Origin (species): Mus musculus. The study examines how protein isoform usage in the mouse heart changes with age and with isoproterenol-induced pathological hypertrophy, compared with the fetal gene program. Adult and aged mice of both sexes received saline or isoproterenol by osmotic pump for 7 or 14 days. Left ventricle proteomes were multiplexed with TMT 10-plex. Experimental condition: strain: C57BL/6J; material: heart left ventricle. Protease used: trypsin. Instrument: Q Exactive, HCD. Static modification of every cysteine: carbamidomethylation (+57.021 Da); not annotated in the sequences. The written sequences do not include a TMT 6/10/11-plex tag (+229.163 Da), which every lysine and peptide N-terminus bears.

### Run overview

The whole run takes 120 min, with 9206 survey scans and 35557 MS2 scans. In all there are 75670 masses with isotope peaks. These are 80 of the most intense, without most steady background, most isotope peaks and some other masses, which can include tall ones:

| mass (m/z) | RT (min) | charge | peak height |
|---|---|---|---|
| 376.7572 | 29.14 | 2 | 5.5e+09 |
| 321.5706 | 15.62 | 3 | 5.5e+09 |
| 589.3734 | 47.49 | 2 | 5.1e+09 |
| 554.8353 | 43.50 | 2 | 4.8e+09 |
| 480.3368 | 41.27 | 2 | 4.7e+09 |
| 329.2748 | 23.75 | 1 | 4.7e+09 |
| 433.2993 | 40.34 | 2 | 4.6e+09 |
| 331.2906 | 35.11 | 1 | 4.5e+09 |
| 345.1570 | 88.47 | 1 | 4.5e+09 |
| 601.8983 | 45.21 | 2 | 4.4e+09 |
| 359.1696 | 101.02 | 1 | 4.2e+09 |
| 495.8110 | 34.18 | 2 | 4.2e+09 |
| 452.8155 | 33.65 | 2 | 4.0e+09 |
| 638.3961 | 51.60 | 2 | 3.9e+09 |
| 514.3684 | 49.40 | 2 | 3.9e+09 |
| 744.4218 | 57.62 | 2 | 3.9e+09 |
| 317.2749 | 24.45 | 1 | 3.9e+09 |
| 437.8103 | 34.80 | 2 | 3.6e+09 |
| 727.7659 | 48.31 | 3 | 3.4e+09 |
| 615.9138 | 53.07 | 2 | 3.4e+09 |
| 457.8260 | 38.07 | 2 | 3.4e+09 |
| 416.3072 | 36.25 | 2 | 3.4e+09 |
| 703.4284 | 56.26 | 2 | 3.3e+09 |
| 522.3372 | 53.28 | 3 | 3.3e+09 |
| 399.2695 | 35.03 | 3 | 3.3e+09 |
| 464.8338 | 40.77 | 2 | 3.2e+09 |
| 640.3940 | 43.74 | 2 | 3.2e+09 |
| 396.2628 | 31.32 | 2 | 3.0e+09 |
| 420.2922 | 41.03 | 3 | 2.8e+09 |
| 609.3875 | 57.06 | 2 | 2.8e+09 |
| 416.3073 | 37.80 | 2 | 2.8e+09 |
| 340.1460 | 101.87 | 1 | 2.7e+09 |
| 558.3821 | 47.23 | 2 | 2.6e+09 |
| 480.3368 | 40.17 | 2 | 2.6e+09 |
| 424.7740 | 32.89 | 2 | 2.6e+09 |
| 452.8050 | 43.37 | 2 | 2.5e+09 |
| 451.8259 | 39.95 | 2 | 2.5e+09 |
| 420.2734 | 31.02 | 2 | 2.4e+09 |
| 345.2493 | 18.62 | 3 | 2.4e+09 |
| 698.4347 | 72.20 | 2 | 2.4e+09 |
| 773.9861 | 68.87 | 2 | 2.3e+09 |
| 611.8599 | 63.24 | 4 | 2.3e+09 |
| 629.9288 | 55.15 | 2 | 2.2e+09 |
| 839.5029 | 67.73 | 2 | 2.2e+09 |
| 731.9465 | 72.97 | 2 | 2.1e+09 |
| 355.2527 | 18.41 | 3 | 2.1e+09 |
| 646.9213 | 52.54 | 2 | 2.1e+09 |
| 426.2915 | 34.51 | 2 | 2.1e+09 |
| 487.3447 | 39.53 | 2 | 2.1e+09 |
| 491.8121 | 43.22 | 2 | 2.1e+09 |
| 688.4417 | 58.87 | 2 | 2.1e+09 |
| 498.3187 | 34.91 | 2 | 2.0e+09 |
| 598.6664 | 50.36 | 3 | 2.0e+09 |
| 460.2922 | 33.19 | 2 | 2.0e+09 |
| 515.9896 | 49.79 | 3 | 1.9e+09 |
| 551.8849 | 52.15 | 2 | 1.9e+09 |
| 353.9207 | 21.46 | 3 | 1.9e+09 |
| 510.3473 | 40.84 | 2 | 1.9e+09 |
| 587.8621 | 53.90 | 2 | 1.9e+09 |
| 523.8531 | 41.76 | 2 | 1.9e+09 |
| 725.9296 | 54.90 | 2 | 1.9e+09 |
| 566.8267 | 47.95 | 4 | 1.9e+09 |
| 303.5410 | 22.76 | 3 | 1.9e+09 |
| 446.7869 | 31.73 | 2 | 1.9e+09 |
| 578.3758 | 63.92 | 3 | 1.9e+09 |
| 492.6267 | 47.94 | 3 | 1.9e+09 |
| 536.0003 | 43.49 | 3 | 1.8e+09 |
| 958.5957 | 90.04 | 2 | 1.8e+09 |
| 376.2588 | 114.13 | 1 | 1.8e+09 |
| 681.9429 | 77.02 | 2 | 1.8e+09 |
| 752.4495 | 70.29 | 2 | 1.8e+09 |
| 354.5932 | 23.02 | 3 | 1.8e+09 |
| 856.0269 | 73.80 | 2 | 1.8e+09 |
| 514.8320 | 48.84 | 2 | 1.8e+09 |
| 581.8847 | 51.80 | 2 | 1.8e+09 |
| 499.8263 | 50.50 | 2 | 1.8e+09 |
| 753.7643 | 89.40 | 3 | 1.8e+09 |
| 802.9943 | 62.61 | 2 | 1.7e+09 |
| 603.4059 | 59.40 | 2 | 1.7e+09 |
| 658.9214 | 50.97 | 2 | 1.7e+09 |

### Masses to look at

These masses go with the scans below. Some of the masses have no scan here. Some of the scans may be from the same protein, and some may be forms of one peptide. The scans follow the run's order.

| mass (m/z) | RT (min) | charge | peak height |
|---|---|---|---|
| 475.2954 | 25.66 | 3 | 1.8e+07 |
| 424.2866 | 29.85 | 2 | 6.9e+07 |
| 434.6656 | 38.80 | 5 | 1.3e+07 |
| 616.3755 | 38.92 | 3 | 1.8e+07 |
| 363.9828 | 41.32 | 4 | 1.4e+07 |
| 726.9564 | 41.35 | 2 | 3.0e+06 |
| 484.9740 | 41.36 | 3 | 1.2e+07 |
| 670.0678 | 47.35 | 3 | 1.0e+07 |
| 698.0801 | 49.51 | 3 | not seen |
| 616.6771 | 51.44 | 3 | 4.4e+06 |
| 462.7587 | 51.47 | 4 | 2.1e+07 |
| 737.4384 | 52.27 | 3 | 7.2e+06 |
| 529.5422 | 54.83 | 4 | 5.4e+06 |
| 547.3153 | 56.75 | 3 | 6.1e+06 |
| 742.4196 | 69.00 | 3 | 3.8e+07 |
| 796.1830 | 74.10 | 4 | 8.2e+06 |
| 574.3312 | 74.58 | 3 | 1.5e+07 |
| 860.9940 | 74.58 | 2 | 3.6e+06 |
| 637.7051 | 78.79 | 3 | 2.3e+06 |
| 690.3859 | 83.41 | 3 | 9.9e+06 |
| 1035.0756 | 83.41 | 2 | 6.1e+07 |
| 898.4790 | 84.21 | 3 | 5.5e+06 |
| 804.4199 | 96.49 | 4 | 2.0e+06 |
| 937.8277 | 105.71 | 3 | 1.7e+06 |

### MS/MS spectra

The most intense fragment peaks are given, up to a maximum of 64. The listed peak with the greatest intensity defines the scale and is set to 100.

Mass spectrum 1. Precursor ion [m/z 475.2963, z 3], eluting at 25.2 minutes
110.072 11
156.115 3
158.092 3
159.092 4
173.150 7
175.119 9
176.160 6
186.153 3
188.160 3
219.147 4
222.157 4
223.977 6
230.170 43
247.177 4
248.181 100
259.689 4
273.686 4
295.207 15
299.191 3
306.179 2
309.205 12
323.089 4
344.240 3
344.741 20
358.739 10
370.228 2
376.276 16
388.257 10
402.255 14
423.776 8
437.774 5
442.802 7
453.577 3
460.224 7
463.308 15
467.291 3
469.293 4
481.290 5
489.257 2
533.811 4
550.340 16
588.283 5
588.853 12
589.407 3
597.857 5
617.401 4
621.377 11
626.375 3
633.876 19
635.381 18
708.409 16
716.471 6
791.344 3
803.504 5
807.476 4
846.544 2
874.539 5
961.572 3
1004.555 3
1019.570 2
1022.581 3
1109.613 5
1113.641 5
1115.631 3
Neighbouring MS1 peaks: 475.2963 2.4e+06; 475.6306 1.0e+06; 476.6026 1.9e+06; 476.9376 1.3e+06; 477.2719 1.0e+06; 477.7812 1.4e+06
Call: KESASSK
Confidence: 99%
Alternative assignments: -
What each peak is: 230.170 [whole tag], 358.739 [b2^2], 376.276 [y1], 402.255 [b3^2], 437.774 [b4^2], 463.308 [y2], 469.293 [prec-18^3], 481.290 [b5^2], 550.340 [y3], 621.377 [y4], 708.409 [y5], 716.471 [b2], 803.504 [b3], 846.544 [a4], 874.539 [b4], 961.572 [b5]

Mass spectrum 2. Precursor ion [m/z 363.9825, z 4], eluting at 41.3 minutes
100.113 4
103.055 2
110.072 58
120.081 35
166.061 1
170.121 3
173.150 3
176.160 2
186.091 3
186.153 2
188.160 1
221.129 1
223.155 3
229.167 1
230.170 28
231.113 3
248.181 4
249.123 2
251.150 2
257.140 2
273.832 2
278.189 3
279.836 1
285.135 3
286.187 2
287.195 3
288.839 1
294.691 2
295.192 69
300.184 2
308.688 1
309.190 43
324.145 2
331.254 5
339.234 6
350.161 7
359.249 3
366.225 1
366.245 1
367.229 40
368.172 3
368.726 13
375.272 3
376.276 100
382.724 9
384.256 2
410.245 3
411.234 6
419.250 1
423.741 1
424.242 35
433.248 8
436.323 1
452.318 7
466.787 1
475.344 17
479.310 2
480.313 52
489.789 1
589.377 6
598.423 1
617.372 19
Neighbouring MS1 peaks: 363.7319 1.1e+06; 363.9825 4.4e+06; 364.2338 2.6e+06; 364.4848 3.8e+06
Call: HLHFTLVK
Confidence: 99%
Alternative assignments: -
What each peak is: 110.072 [H immonium], 120.081 [F immonium], 221.129 [FT-28 internal], 223.155 [LH-28 internal], 230.170 [whole tag], 231.113 [FT-18 internal], 249.123 [FT internal], 251.150 [LH internal], 257.140 [HF-28 internal], 285.135 [HF internal], 300.184 [b3-18^2], 309.190 [b3^2], 339.234 [a1], 359.249 [y1-17], 367.229 [b1], 376.276 [y1], 382.724 [b4^2], 424.242 [b5-18^2], 433.248 [b5^2], 452.318 [a2], 475.344 [y2], 480.313 [b2], 489.789 [b6^2], 589.377 [a3], 617.372 [b3]

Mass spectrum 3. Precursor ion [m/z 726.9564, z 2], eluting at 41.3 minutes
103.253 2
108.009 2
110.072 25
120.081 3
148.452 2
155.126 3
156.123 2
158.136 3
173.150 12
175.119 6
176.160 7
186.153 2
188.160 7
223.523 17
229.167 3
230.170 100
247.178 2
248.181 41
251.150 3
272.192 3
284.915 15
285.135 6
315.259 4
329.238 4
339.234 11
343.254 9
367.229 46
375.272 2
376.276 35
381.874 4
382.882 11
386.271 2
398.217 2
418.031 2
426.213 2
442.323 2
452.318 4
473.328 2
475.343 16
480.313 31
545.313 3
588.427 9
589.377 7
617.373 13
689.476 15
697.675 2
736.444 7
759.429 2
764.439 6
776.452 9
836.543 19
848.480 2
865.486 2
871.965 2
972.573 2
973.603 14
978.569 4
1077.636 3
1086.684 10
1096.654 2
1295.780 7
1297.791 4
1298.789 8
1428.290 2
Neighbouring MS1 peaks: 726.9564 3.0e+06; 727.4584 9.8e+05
Same neutral mass as scan 2, in a different charge state and at about the same time. The peaks in common include scan 2's b1, b2, b3, y1 and y2.
Call: HLHFTLVK
Confidence: 99%
Alternative assignments: -
What each peak is: 110.072 [H immonium], 120.081 [F immonium], 230.170 [whole tag], 251.150 [LH internal], 285.135 [HF internal], 339.234 [a1], 367.229 [b1], 376.276 [y1], 398.217 [LHF internal], 452.318 [a2], 475.343 [y2], 480.313 [b2], 588.427 [y3], 589.377 [a3], 617.373 [b3], 689.476 [y4], 736.444 [a4], 764.439 [b4], 836.543 [y5], 865.486 [b5], 973.603 [y6], 978.569 [b6], 1077.636 [b7], 1086.684 [y7]

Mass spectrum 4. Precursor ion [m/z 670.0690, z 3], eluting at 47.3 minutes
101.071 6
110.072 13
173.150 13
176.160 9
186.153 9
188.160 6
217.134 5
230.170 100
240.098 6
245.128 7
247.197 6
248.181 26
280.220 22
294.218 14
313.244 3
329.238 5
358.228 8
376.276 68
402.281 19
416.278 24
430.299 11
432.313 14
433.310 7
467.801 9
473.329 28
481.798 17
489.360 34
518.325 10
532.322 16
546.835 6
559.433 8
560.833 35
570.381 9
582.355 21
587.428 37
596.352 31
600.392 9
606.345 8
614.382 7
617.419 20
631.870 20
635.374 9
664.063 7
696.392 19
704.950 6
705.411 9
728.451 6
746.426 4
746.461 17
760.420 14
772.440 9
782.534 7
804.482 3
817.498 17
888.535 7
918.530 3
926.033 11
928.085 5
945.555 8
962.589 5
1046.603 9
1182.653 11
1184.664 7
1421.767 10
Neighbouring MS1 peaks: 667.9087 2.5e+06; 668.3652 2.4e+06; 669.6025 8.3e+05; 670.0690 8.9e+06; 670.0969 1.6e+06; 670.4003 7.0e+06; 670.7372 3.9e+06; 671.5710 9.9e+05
Call: KPFMTGAAEQIK
Confidence: 99%
Alternative assignments: -
What each peak is: 101.071 [Q immonium], 217.134 [PF-28 internal], 230.170 [whole tag], 245.128 [PF internal], 294.218 [b1^2], 376.276 [y1], 416.278 [b3^2], 481.798 [b4^2], 489.360 [y2], 532.322 [b5^2], 559.433 [a1], 560.833 [b6^2], 587.428 [b1], 596.352 [b7^2], 600.392 [y3-17], 617.419 [y3], 631.870 [b8^2], 664.063 [prec-18^3], 696.392 [b9^2], 728.451 [y4-18], 746.461 [y4], 760.420 [b10^2], 817.498 [y5], 888.535 [y6], 945.555 [y7], 962.589 [b4], 1046.603 [y8], 1421.767 [y11]

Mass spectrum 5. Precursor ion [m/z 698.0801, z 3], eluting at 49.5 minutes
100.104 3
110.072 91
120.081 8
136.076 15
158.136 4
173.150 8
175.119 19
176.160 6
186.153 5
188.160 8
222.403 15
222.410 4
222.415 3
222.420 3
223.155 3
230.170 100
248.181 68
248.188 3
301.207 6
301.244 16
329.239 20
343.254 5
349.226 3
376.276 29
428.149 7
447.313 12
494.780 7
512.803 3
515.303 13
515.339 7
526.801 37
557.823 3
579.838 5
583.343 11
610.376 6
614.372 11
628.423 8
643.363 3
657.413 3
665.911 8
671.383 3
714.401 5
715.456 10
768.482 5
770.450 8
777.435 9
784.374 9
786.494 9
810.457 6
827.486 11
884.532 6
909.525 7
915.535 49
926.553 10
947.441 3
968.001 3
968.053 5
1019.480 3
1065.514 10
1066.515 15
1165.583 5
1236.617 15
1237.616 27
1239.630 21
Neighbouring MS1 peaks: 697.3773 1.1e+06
Call: ATLLSAEHIVIATGGRPR as its M+1 isotope
Confidence: 99%
Alternative assignments: -
What each peak is: 110.072 [H immonium], 175.119 [y1], 230.170 [whole tag], 301.207 [b1], 515.339 [b3], 526.801 [b8^2], 583.343 [b9^2], 628.423 [b4], 643.363 [y6], 714.401 [y7], 715.456 [b5], 768.482 [b6-18], 786.494 [b6], 810.457 [y8-17], 827.486 [y8], 909.525 [y9-17], 915.535 [b7], 926.553 [y9]

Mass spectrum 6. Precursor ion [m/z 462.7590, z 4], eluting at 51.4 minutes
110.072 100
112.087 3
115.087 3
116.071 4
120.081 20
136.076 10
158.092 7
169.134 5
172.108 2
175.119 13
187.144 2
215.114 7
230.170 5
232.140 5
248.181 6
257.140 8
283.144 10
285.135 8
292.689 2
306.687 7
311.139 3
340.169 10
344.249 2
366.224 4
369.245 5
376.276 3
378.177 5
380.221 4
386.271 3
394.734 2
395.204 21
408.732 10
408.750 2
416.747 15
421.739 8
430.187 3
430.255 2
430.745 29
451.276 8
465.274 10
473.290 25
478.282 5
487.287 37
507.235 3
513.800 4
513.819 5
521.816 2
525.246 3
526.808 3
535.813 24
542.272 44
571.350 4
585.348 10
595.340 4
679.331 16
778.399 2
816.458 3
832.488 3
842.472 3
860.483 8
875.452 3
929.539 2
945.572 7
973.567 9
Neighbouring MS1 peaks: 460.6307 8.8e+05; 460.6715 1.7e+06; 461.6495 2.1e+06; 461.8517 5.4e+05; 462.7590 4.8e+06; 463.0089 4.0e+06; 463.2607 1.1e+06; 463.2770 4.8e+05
Call: RPEFTLPVHFYGR
Confidence: 99%
Alternative assignments: -
What each peak is: 110.072 [H immonium], 112.087 [R-17 immonium], 120.081 [F immonium], 136.076 [Y immonium], 158.092 [y1-17], 175.119 [y1], 215.114 [y2-17], 230.170 [whole tag], 232.140 [y2], 257.140 [HF-28 internal], 283.144 [FY-28 internal], 285.135 [HF internal], 306.687 [b3^2], 311.139 [FY internal], 340.169 [y5^2], 378.177 [y3-17], 380.221 [b4^2], 386.271 [b1], 395.204 [y3], 421.739 [b5-18^2], 430.745 [b5^2], 478.282 [b6-18^2], 487.287 [b6^2], 525.246 [y4-17], 526.808 [b7-18^2], 535.813 [b7^2], 542.272 [y4], 585.348 [b8^2], 595.340 [b3-17], 679.331 [y5], 778.399 [y6], 832.488 [a5], 842.472 [b5-18], 860.483 [b5], 875.452 [y7], 945.572 [a6], 973.567 [b6]

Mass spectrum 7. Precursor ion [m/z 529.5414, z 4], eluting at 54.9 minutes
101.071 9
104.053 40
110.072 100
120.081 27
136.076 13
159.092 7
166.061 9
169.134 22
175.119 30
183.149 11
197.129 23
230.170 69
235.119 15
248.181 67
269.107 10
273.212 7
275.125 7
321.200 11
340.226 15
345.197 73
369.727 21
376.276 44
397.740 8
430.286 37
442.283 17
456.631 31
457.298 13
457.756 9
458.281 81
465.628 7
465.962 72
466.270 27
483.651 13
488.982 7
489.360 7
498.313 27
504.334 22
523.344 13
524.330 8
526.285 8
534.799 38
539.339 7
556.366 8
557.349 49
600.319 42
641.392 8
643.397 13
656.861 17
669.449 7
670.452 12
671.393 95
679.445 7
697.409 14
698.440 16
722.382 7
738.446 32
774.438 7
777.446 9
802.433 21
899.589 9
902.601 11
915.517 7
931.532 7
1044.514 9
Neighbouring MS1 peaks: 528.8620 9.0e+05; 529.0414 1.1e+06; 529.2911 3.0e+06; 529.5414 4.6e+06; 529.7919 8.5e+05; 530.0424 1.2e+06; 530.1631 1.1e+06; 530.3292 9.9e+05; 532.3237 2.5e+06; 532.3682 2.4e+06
Call: DIVNMLMHHDRFK as its M+1 isotope
Confidence: 99%
Alternative assignments: -
What each peak is: 104.053 [M immonium], 110.072 [H immonium], 120.081 [F immonium], 230.170 [whole tag], 269.107 [MH internal], 275.125 [HH internal], 340.226 [y3^2], 345.197 [b1], 376.276 [y1], 397.740 [y4^2], 430.286 [a2], 457.756 [y5-17^2], 458.281 [b2], 466.270 [y5^2], 523.344 [y2], 526.285 [y6-17^2], 534.799 [y6^2], 539.339 [b3-18], 557.349 [b3], 600.319 [y7^2], 643.397 [a4], 656.861 [y8^2], 671.393 [b4], 679.445 [y3], 722.382 [y9^2], 774.438 [a5], 777.446 [y4-17], 802.433 [b5], 915.517 [b6], 931.532 [y5]

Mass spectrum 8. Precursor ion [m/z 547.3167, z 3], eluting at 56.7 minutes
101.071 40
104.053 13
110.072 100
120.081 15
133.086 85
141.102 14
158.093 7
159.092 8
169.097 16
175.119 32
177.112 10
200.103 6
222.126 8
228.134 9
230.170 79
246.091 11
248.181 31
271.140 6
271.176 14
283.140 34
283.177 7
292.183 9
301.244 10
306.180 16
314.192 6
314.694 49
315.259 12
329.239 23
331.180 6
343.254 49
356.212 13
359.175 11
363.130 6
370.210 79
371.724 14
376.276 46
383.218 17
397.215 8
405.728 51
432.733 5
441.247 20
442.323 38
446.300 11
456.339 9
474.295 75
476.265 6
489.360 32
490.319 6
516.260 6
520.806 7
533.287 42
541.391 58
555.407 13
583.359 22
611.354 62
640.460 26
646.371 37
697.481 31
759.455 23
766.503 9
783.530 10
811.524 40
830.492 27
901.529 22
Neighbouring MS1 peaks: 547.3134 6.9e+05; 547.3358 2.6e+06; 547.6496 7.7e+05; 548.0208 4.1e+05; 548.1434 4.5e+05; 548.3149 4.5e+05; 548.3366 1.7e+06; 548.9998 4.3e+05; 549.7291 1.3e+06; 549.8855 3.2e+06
Call: LMHQAALLGGMIR
Confidence: 99%
Alternative assignments: -
What each peak is: 101.071 [Q immonium], 104.053 [M immonium], 110.072 [H immonium], 158.093 [y1-17], 175.119 [y1], 200.103 [QA internal], 228.134 [LGG internal], 230.170 [whole tag], 246.091 [GGM internal], 271.140 [QAA internal], 271.176 [y2-17], 306.180 [b3^2], 315.259 [a1], 343.254 [b1], 359.175 [LGGM internal], 370.210 [b4^2], 397.215 [b5-17^2], 405.728 [b5^2], 432.733 [b6-17^2], 441.247 [b6^2], 446.300 [a2], 474.295 [b2], 476.265 [y4], 516.260 [y5-17], 533.287 [y5], 583.359 [a3], 611.354 [b3], 646.371 [y6], 759.455 [y7], 830.492 [y8], 901.529 [y9]

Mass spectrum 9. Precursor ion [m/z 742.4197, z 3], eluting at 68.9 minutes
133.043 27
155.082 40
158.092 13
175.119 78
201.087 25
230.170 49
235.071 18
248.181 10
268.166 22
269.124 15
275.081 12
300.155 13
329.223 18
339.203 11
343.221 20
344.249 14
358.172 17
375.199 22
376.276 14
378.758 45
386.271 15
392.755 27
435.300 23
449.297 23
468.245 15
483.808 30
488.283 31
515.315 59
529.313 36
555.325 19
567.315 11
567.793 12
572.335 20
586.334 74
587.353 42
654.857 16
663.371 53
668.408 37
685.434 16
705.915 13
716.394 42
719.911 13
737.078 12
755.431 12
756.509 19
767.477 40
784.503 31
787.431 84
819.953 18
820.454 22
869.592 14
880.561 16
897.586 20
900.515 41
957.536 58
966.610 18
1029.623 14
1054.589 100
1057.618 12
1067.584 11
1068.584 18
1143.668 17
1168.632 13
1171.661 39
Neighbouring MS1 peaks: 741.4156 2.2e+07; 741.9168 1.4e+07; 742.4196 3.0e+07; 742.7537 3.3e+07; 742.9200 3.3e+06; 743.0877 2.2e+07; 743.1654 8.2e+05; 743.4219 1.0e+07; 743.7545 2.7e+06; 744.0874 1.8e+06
Call: RWLVLCNPGLAEVIAER
Confidence: 99%
Alternative assignments: -
What each peak is: 133.043 [C(cam) immonium], 155.082 [PG internal], 158.092 [y1-17], 175.119 [y1], 201.087 [AE internal], 230.170 [whole tag], 268.166 [PGL internal], 269.124 [NPG internal], 275.081 [CN internal], 300.155 [AEV internal], 339.203 [PGLA internal], 343.221 [b3^2], 358.172 [y3-17], 375.199 [y3], 386.271 [b1], 392.755 [b4^2], 449.297 [b5^2], 468.245 [PGLAE internal], 488.283 [y4], 529.313 [b6^2], 555.325 [b2-17], 567.315 [PGLAEV internal], 586.334 [b7^2], 587.353 [y5], 654.857 [b9-17^2], 663.371 [b9^2], 668.408 [b3-17], 685.434 [b3], 716.394 [y6], 719.911 [b10^2], 755.431 [b11^2], 756.509 [a4], 767.477 [b4-17], 784.503 [b4], 787.431 [y7], 819.953 [b12^2], 820.454 [b12^2 iso1], 869.592 [a5], 880.561 [b5-17], 897.586 [b5], 900.515 [y8], 957.536 [y9], 1029.623 [a6], 1054.589 [y10], 1057.618 [b6], 1143.668 [a7], 1168.632 [y11], 1171.661 [b7]

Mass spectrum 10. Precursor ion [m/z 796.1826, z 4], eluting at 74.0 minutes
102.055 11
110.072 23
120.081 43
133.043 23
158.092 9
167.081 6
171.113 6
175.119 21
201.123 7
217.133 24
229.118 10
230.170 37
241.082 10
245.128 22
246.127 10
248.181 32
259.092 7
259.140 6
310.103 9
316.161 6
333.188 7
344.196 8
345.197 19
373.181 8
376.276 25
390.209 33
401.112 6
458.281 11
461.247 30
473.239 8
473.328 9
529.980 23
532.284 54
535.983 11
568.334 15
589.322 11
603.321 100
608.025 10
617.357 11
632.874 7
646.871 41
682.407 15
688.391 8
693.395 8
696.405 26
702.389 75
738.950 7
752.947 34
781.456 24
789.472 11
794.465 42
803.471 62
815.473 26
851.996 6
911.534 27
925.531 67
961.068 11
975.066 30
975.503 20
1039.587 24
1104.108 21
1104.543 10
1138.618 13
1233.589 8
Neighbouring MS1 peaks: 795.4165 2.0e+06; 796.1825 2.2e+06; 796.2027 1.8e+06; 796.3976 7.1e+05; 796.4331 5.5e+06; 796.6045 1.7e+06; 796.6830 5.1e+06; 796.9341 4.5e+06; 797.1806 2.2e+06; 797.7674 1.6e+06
Call: DIMVTIRPHVLTPFVEECLVAAAGGTR
Confidence: 99%
Alternative assignments: -
What each peak is: 102.055 [E immonium], 110.072 [H immonium], 120.081 [F immonium], 133.043 [C(cam) immonium], 158.092 [y1-17], 171.113 [VA internal], 175.119 [y1], 201.123 [VT internal], 217.133 [PF-28 internal], 229.118 [VE internal], 230.170 [whole tag], 241.082 [EE-18 internal], 245.128 [PF internal], 259.092 [EE internal], 259.140 [y2-17], 316.161 [y3-17], 333.188 [y3], 344.196 [PFV internal], 345.197 [b1], 373.181 [y4-17], 390.209 [y4], 458.281 [b2], 461.247 [y5], 473.239 [PFVE internal], 532.284 [y6], 535.983 [b12^3], 568.334 [b13^3], 589.322 [b3], 603.321 [y7], 617.357 [b14^3], 646.871 [b9^2], 688.391 [b4], 693.395 [b16^3], 696.405 [b10^2], 702.389 [y8], 752.947 [b11^2], 794.465 [b12-18^2], 803.471 [b12^2], 815.473 [y9], 851.996 [b13^2], 925.531 [b14^2], 975.066 [b15^2], 975.503 [y10], 1039.587 [b16^2], 1104.108 [b17^2], 1104.543 [y11], 1233.589 [y12]

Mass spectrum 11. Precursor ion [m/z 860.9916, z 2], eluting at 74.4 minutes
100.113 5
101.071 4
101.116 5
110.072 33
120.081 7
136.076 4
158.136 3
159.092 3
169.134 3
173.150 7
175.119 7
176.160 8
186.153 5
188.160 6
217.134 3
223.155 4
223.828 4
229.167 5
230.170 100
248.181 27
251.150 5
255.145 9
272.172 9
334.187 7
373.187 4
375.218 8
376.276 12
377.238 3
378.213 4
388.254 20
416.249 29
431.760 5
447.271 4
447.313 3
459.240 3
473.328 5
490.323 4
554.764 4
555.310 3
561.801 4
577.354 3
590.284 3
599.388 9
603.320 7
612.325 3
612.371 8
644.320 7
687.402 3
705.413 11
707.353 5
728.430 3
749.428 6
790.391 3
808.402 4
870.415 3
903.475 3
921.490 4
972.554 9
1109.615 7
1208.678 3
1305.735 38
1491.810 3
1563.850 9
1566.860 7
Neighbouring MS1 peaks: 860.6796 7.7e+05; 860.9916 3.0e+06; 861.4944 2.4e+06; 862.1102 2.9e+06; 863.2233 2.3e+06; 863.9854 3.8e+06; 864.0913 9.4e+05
Call: WPVHLMETLLPR
Confidence: 99%
Alternative assignments: -
What each peak is: 110.072 [H immonium], 159.092 [W immonium], 175.119 [y1], 230.170 [whole tag], 255.145 [y2-17], 272.172 [y2], 334.187 [PVH internal], 388.254 [a1], 416.249 [b1], 447.271 [PVHL internal], 555.310 [y9^2], 561.801 [b7^2], 599.388 [y5], 603.320 [b8-18^2], 612.325 [b8^2], 612.371 [b3], 707.353 [PVHLME internal], 728.430 [y6], 749.428 [b4], 972.554 [y8], 1109.615 [y9], 1208.678 [y10], 1305.735 [y11]

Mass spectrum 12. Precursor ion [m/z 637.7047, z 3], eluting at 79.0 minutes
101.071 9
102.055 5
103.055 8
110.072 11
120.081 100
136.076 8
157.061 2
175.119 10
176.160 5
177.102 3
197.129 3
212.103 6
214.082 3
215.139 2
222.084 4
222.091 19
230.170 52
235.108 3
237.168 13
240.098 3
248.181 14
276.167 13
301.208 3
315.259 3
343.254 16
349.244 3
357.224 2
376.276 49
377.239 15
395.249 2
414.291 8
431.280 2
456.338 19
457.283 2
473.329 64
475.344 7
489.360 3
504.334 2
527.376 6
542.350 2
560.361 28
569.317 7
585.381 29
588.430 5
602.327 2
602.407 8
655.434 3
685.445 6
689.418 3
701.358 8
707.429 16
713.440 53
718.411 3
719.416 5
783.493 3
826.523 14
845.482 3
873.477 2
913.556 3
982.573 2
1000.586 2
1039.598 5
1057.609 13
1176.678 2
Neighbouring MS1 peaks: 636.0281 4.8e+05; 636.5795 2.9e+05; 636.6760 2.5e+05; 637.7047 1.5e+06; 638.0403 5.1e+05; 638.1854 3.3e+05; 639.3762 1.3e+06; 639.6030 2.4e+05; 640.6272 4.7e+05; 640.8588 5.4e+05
Call: IIEQLSSGFFSPK
Confidence: 99%
Alternative assignments: -
What each peak is: 101.071 [Q immonium], 102.055 [E immonium], 120.081 [F immonium], 230.170 [whole tag], 235.108 [FS internal], 237.168 [y2^2], 315.259 [a1], 343.254 [b1], 376.276 [y1], 456.338 [b2], 473.329 [y2], 542.350 [y3-18], 560.361 [y3], 585.381 [b3], 685.445 [a4], 689.418 [y4-18], 707.429 [y4], 713.440 [b4], 826.523 [b5], 913.556 [b6], 982.573 [b7-18], 1000.586 [b7], 1039.598 [b8-18], 1057.609 [b8]

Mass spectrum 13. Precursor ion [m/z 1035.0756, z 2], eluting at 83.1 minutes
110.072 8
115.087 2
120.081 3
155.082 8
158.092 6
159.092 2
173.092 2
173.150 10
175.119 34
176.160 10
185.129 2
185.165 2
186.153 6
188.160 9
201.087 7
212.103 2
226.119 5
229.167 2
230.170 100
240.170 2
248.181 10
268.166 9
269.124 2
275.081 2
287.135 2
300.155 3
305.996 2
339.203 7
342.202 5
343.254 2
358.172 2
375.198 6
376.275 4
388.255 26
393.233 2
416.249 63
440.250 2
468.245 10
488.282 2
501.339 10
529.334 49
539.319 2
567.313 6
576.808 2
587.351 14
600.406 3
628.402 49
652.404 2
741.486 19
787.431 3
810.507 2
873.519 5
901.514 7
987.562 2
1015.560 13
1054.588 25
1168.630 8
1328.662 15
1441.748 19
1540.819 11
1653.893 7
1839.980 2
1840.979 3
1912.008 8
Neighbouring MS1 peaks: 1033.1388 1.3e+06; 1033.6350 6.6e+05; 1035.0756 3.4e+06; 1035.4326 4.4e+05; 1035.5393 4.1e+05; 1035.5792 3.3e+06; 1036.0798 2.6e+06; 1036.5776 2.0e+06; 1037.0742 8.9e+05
Against scan 9, the neutral mass is about 156.10 Da lighter. The peaks in common include that scan's y1, y3, y4, y5, y7, y10 and y11. Moved by the same mass: scan 9's b3 to 529.334 (b2 here), b4 to 628.402 (b3 here), b5 to 741.486 (b4 here), b6 to 901.514 (b5 here), b7 to 1015.560 (b6 here).
Call: WLVLCNPGLAEVIAER
Confidence: 99%
Alternative assignments: -
What each peak is: 155.082 [PG internal], 158.092 [y1-17], 159.092 [W immonium], 173.092 [AE-28 internal], 175.119 [y1], 185.129 [LA internal], 201.087 [AE internal], 212.103 [NP internal], 230.170 [whole tag], 268.166 [PGL internal], 269.124 [NPG internal], 275.081 [CN internal], 287.135 [y2-17], 300.155 [AEV internal], 339.203 [PGLA internal], 342.202 [EVI internal], 358.172 [y3-17], 375.198 [y3], 388.255 [a1], 416.249 [b1], 468.245 [PGLAE internal], 488.282 [y4], 501.339 [a2], 529.334 [b2], 567.313 [PGLAEV internal], 587.351 [y5], 600.406 [a3], 628.402 [b3], 741.486 [b4], 787.431 [y7], 873.519 [a5], 901.514 [b5], 987.562 [a6], 1015.560 [b6], 1054.588 [y10], 1168.630 [y11], 1328.662 [y12], 1441.748 [y13], 1540.819 [y14], 1653.893 [y15]

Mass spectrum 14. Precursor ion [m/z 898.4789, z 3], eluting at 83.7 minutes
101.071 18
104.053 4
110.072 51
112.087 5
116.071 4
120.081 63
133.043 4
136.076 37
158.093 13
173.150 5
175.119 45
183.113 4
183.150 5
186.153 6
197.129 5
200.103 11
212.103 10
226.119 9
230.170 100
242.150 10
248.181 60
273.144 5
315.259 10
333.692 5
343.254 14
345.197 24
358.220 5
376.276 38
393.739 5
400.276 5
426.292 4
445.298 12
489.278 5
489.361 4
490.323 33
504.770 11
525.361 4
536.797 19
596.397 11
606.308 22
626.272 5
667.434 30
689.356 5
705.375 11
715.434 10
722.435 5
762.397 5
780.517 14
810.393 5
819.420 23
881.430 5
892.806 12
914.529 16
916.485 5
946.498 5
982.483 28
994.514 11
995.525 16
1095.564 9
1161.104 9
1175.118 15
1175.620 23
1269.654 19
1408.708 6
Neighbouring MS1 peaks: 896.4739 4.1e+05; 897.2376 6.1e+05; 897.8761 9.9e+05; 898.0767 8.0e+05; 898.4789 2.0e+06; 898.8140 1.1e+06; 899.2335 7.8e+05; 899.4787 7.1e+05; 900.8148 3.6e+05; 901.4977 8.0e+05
Call: DFNVGGYIQAVLDRNLAENISR
Confidence: 99%
Alternative assignments: -
What each peak is: 101.071 [Q immonium], 112.087 [R-17 immonium], 120.081 [F immonium], 136.076 [Y immonium], 158.093 [y1-17], 175.119 [y1], 230.170 [whole tag], 345.197 [b1], 489.278 [y4], 536.797 [y9^2], 606.308 [b3], 689.356 [y6], 705.375 [b4], 762.397 [b5], 819.420 [b6], 892.806 [prec-17^3], 916.485 [y8], 946.498 [b15^2], 982.483 [b7], 1095.564 [b8], 1175.118 [y21^2], 1175.620 [y21^2 iso1]

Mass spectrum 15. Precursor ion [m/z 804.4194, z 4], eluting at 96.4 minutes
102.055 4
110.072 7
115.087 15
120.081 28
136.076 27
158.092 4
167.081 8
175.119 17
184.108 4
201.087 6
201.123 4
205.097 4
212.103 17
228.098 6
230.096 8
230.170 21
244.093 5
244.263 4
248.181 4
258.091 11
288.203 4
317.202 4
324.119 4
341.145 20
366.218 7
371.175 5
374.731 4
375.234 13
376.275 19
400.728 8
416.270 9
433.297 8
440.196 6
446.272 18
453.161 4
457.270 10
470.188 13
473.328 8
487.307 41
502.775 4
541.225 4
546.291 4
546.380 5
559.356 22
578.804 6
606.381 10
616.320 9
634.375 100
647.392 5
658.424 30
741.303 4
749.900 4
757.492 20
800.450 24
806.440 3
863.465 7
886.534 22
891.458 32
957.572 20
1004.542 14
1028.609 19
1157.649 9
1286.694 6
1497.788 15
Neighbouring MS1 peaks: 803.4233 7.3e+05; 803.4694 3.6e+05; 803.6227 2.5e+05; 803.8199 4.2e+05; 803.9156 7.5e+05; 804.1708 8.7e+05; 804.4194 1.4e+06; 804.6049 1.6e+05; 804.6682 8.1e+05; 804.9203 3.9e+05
Call: SVAFPCISTGVFGYPNEEAAEVVLASLR as its M+2 isotope
Confidence: 98%
Alternative assignments: -
What each peak is: 102.055 [E immonium], 120.081 [F immonium], 136.076 [Y immonium], 158.092 [y1-17], 175.119 [y1], 184.108 [PN-28 internal], 201.087 [EA internal], 201.123 [IS internal], 205.097 [FG internal], 212.103 [PN internal], 230.096 [PC-28 internal], 230.170 [whole tag], 244.093 [NE internal], 258.091 [PC internal], 288.203 [y2], 317.202 [b1], 341.145 [PNE internal], 371.175 [PCI internal], 375.234 [y3], 416.270 [b2], 446.272 [y4], 470.188 [PNEE internal], 487.307 [b3], 541.225 [PNEEA internal], 559.356 [y5], 606.381 [a4], 634.375 [b4], 658.424 [y6], 757.492 [y7], 863.465 [a6], 886.534 [y8], 891.458 [b6], 957.572 [y9], 1004.542 [b7], 1028.609 [y10], 1157.649 [y11], 1286.694 [y12], 1497.788 [y14]

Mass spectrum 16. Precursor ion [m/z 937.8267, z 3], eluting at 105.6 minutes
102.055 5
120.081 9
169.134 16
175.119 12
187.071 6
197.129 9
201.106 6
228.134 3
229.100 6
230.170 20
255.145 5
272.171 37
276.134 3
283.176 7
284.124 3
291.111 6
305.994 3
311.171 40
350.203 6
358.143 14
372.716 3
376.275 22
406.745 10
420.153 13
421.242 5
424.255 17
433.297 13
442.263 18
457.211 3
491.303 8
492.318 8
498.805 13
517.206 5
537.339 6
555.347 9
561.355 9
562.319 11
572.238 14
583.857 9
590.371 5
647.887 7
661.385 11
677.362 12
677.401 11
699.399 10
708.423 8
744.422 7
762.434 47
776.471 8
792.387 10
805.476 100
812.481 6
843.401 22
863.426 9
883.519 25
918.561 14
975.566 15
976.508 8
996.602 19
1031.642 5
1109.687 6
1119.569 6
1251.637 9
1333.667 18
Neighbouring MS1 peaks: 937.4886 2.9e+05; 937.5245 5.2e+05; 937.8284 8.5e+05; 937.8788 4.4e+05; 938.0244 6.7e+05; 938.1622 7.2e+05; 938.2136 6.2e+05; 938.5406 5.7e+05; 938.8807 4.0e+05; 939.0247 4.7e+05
Call: FGQVTPMEVDILFQLADLYEPR as its M+1 isotope
Confidence: 99%
Alternative assignments: -
What each peak is: 102.055 [E immonium], 120.081 [F immonium], 175.119 [y1], 230.170 [whole tag], 255.145 [y2-17], 272.171 [y2], 358.143 [PME internal], 457.211 [PMEV internal], 562.319 [b3], 572.238 [PMEVD internal], 661.385 [b4], 677.362 [y5], 744.422 [b5-18], 762.434 [b5], 792.387 [y6], 863.426 [y7], 976.508 [y8], 1119.569 [b8], 1251.637 [y10], 1333.667 [b10]

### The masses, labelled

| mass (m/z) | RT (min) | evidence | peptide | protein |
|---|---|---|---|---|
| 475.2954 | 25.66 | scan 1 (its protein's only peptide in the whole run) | KESASSK | Pitx2 (rests on one peptide) |
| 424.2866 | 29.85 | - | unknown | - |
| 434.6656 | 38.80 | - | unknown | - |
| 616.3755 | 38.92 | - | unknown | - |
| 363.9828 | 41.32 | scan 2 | HLHFTLVK | Pygm (or a close relative) |
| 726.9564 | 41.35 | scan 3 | HLHFTLVK | Pygm (or a close relative) |
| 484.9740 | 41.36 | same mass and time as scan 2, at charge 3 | HLHFTLVK | Pygm (or a close relative) |
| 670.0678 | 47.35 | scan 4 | KPFMTGAAEQIK | Tpt1 |
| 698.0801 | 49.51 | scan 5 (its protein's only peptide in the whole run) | ATLLSAEHIVIATGGRPR as its M+1 isotope | Txnrd2 (rests on one peptide) |
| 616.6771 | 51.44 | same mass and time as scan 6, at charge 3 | RPEFTLPVHFYGR | Pygm |
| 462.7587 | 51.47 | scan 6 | RPEFTLPVHFYGR | Pygm |
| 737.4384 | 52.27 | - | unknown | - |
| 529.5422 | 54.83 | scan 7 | DIVNMLMHHDRFK as its M+1 isotope | Pygm |
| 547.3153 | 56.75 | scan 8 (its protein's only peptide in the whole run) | LMHQAALLGGMIR | Txnrd2 (rests on one peptide) |
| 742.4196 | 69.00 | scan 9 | RWLVLCNPGLAEVIAER | Pygm |
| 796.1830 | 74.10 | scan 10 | DIMVTIRPHVLTPFVEECLVAAAGGTR | Slc25a13 |
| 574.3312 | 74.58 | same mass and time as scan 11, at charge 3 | WPVHLMETLLPR | Pygm |
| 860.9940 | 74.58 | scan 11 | WPVHLMETLLPR | Pygm |
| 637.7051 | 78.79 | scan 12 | IIEQLSSGFFSPK | Pygm |
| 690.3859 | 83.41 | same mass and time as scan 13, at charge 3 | WLVLCNPGLAEVIAER | Pygm |
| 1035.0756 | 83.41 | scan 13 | WLVLCNPGLAEVIAER | Pygm |
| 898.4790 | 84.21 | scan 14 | DFNVGGYIQAVLDRNLAENISR | Pygm |
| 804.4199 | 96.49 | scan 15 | SVAFPCISTGVFGYPNEEAAEVVLASLR as its M+2 isotope | Macrod1 |
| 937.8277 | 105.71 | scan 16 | FGQVTPMEVDILFQLADLYEPR as its M+1 isotope | Slc25a13 |

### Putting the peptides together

- Scans 2, 3, 6, 7, 9, 11, 12, 13 and 14: 8 peptides of Glycogen phosphorylase, muscle form (Pygm, Q9WUB3). These scans cover residues 35-42, 194-206, 257-278, 388-399, 491-507, 742-754 and 761-773 of its 842 residues. 1 of the peptides could also come from a close relative.
- Scans 5 and 8: 2 peptides of Thioredoxin reductase 2, mitochondrial (Txnrd2, Q9JLT4). These scans cover residues 96-108 and 176-193 of its 524 residues.
- Scans 10 and 16: 2 peptides of Electrogenic aspartate/glutamate antiporter SLC25A13, mitochondrial (Slc25a13, Q9QXX4). These scans cover residues 185-211 and 261-282 of its 676 residues.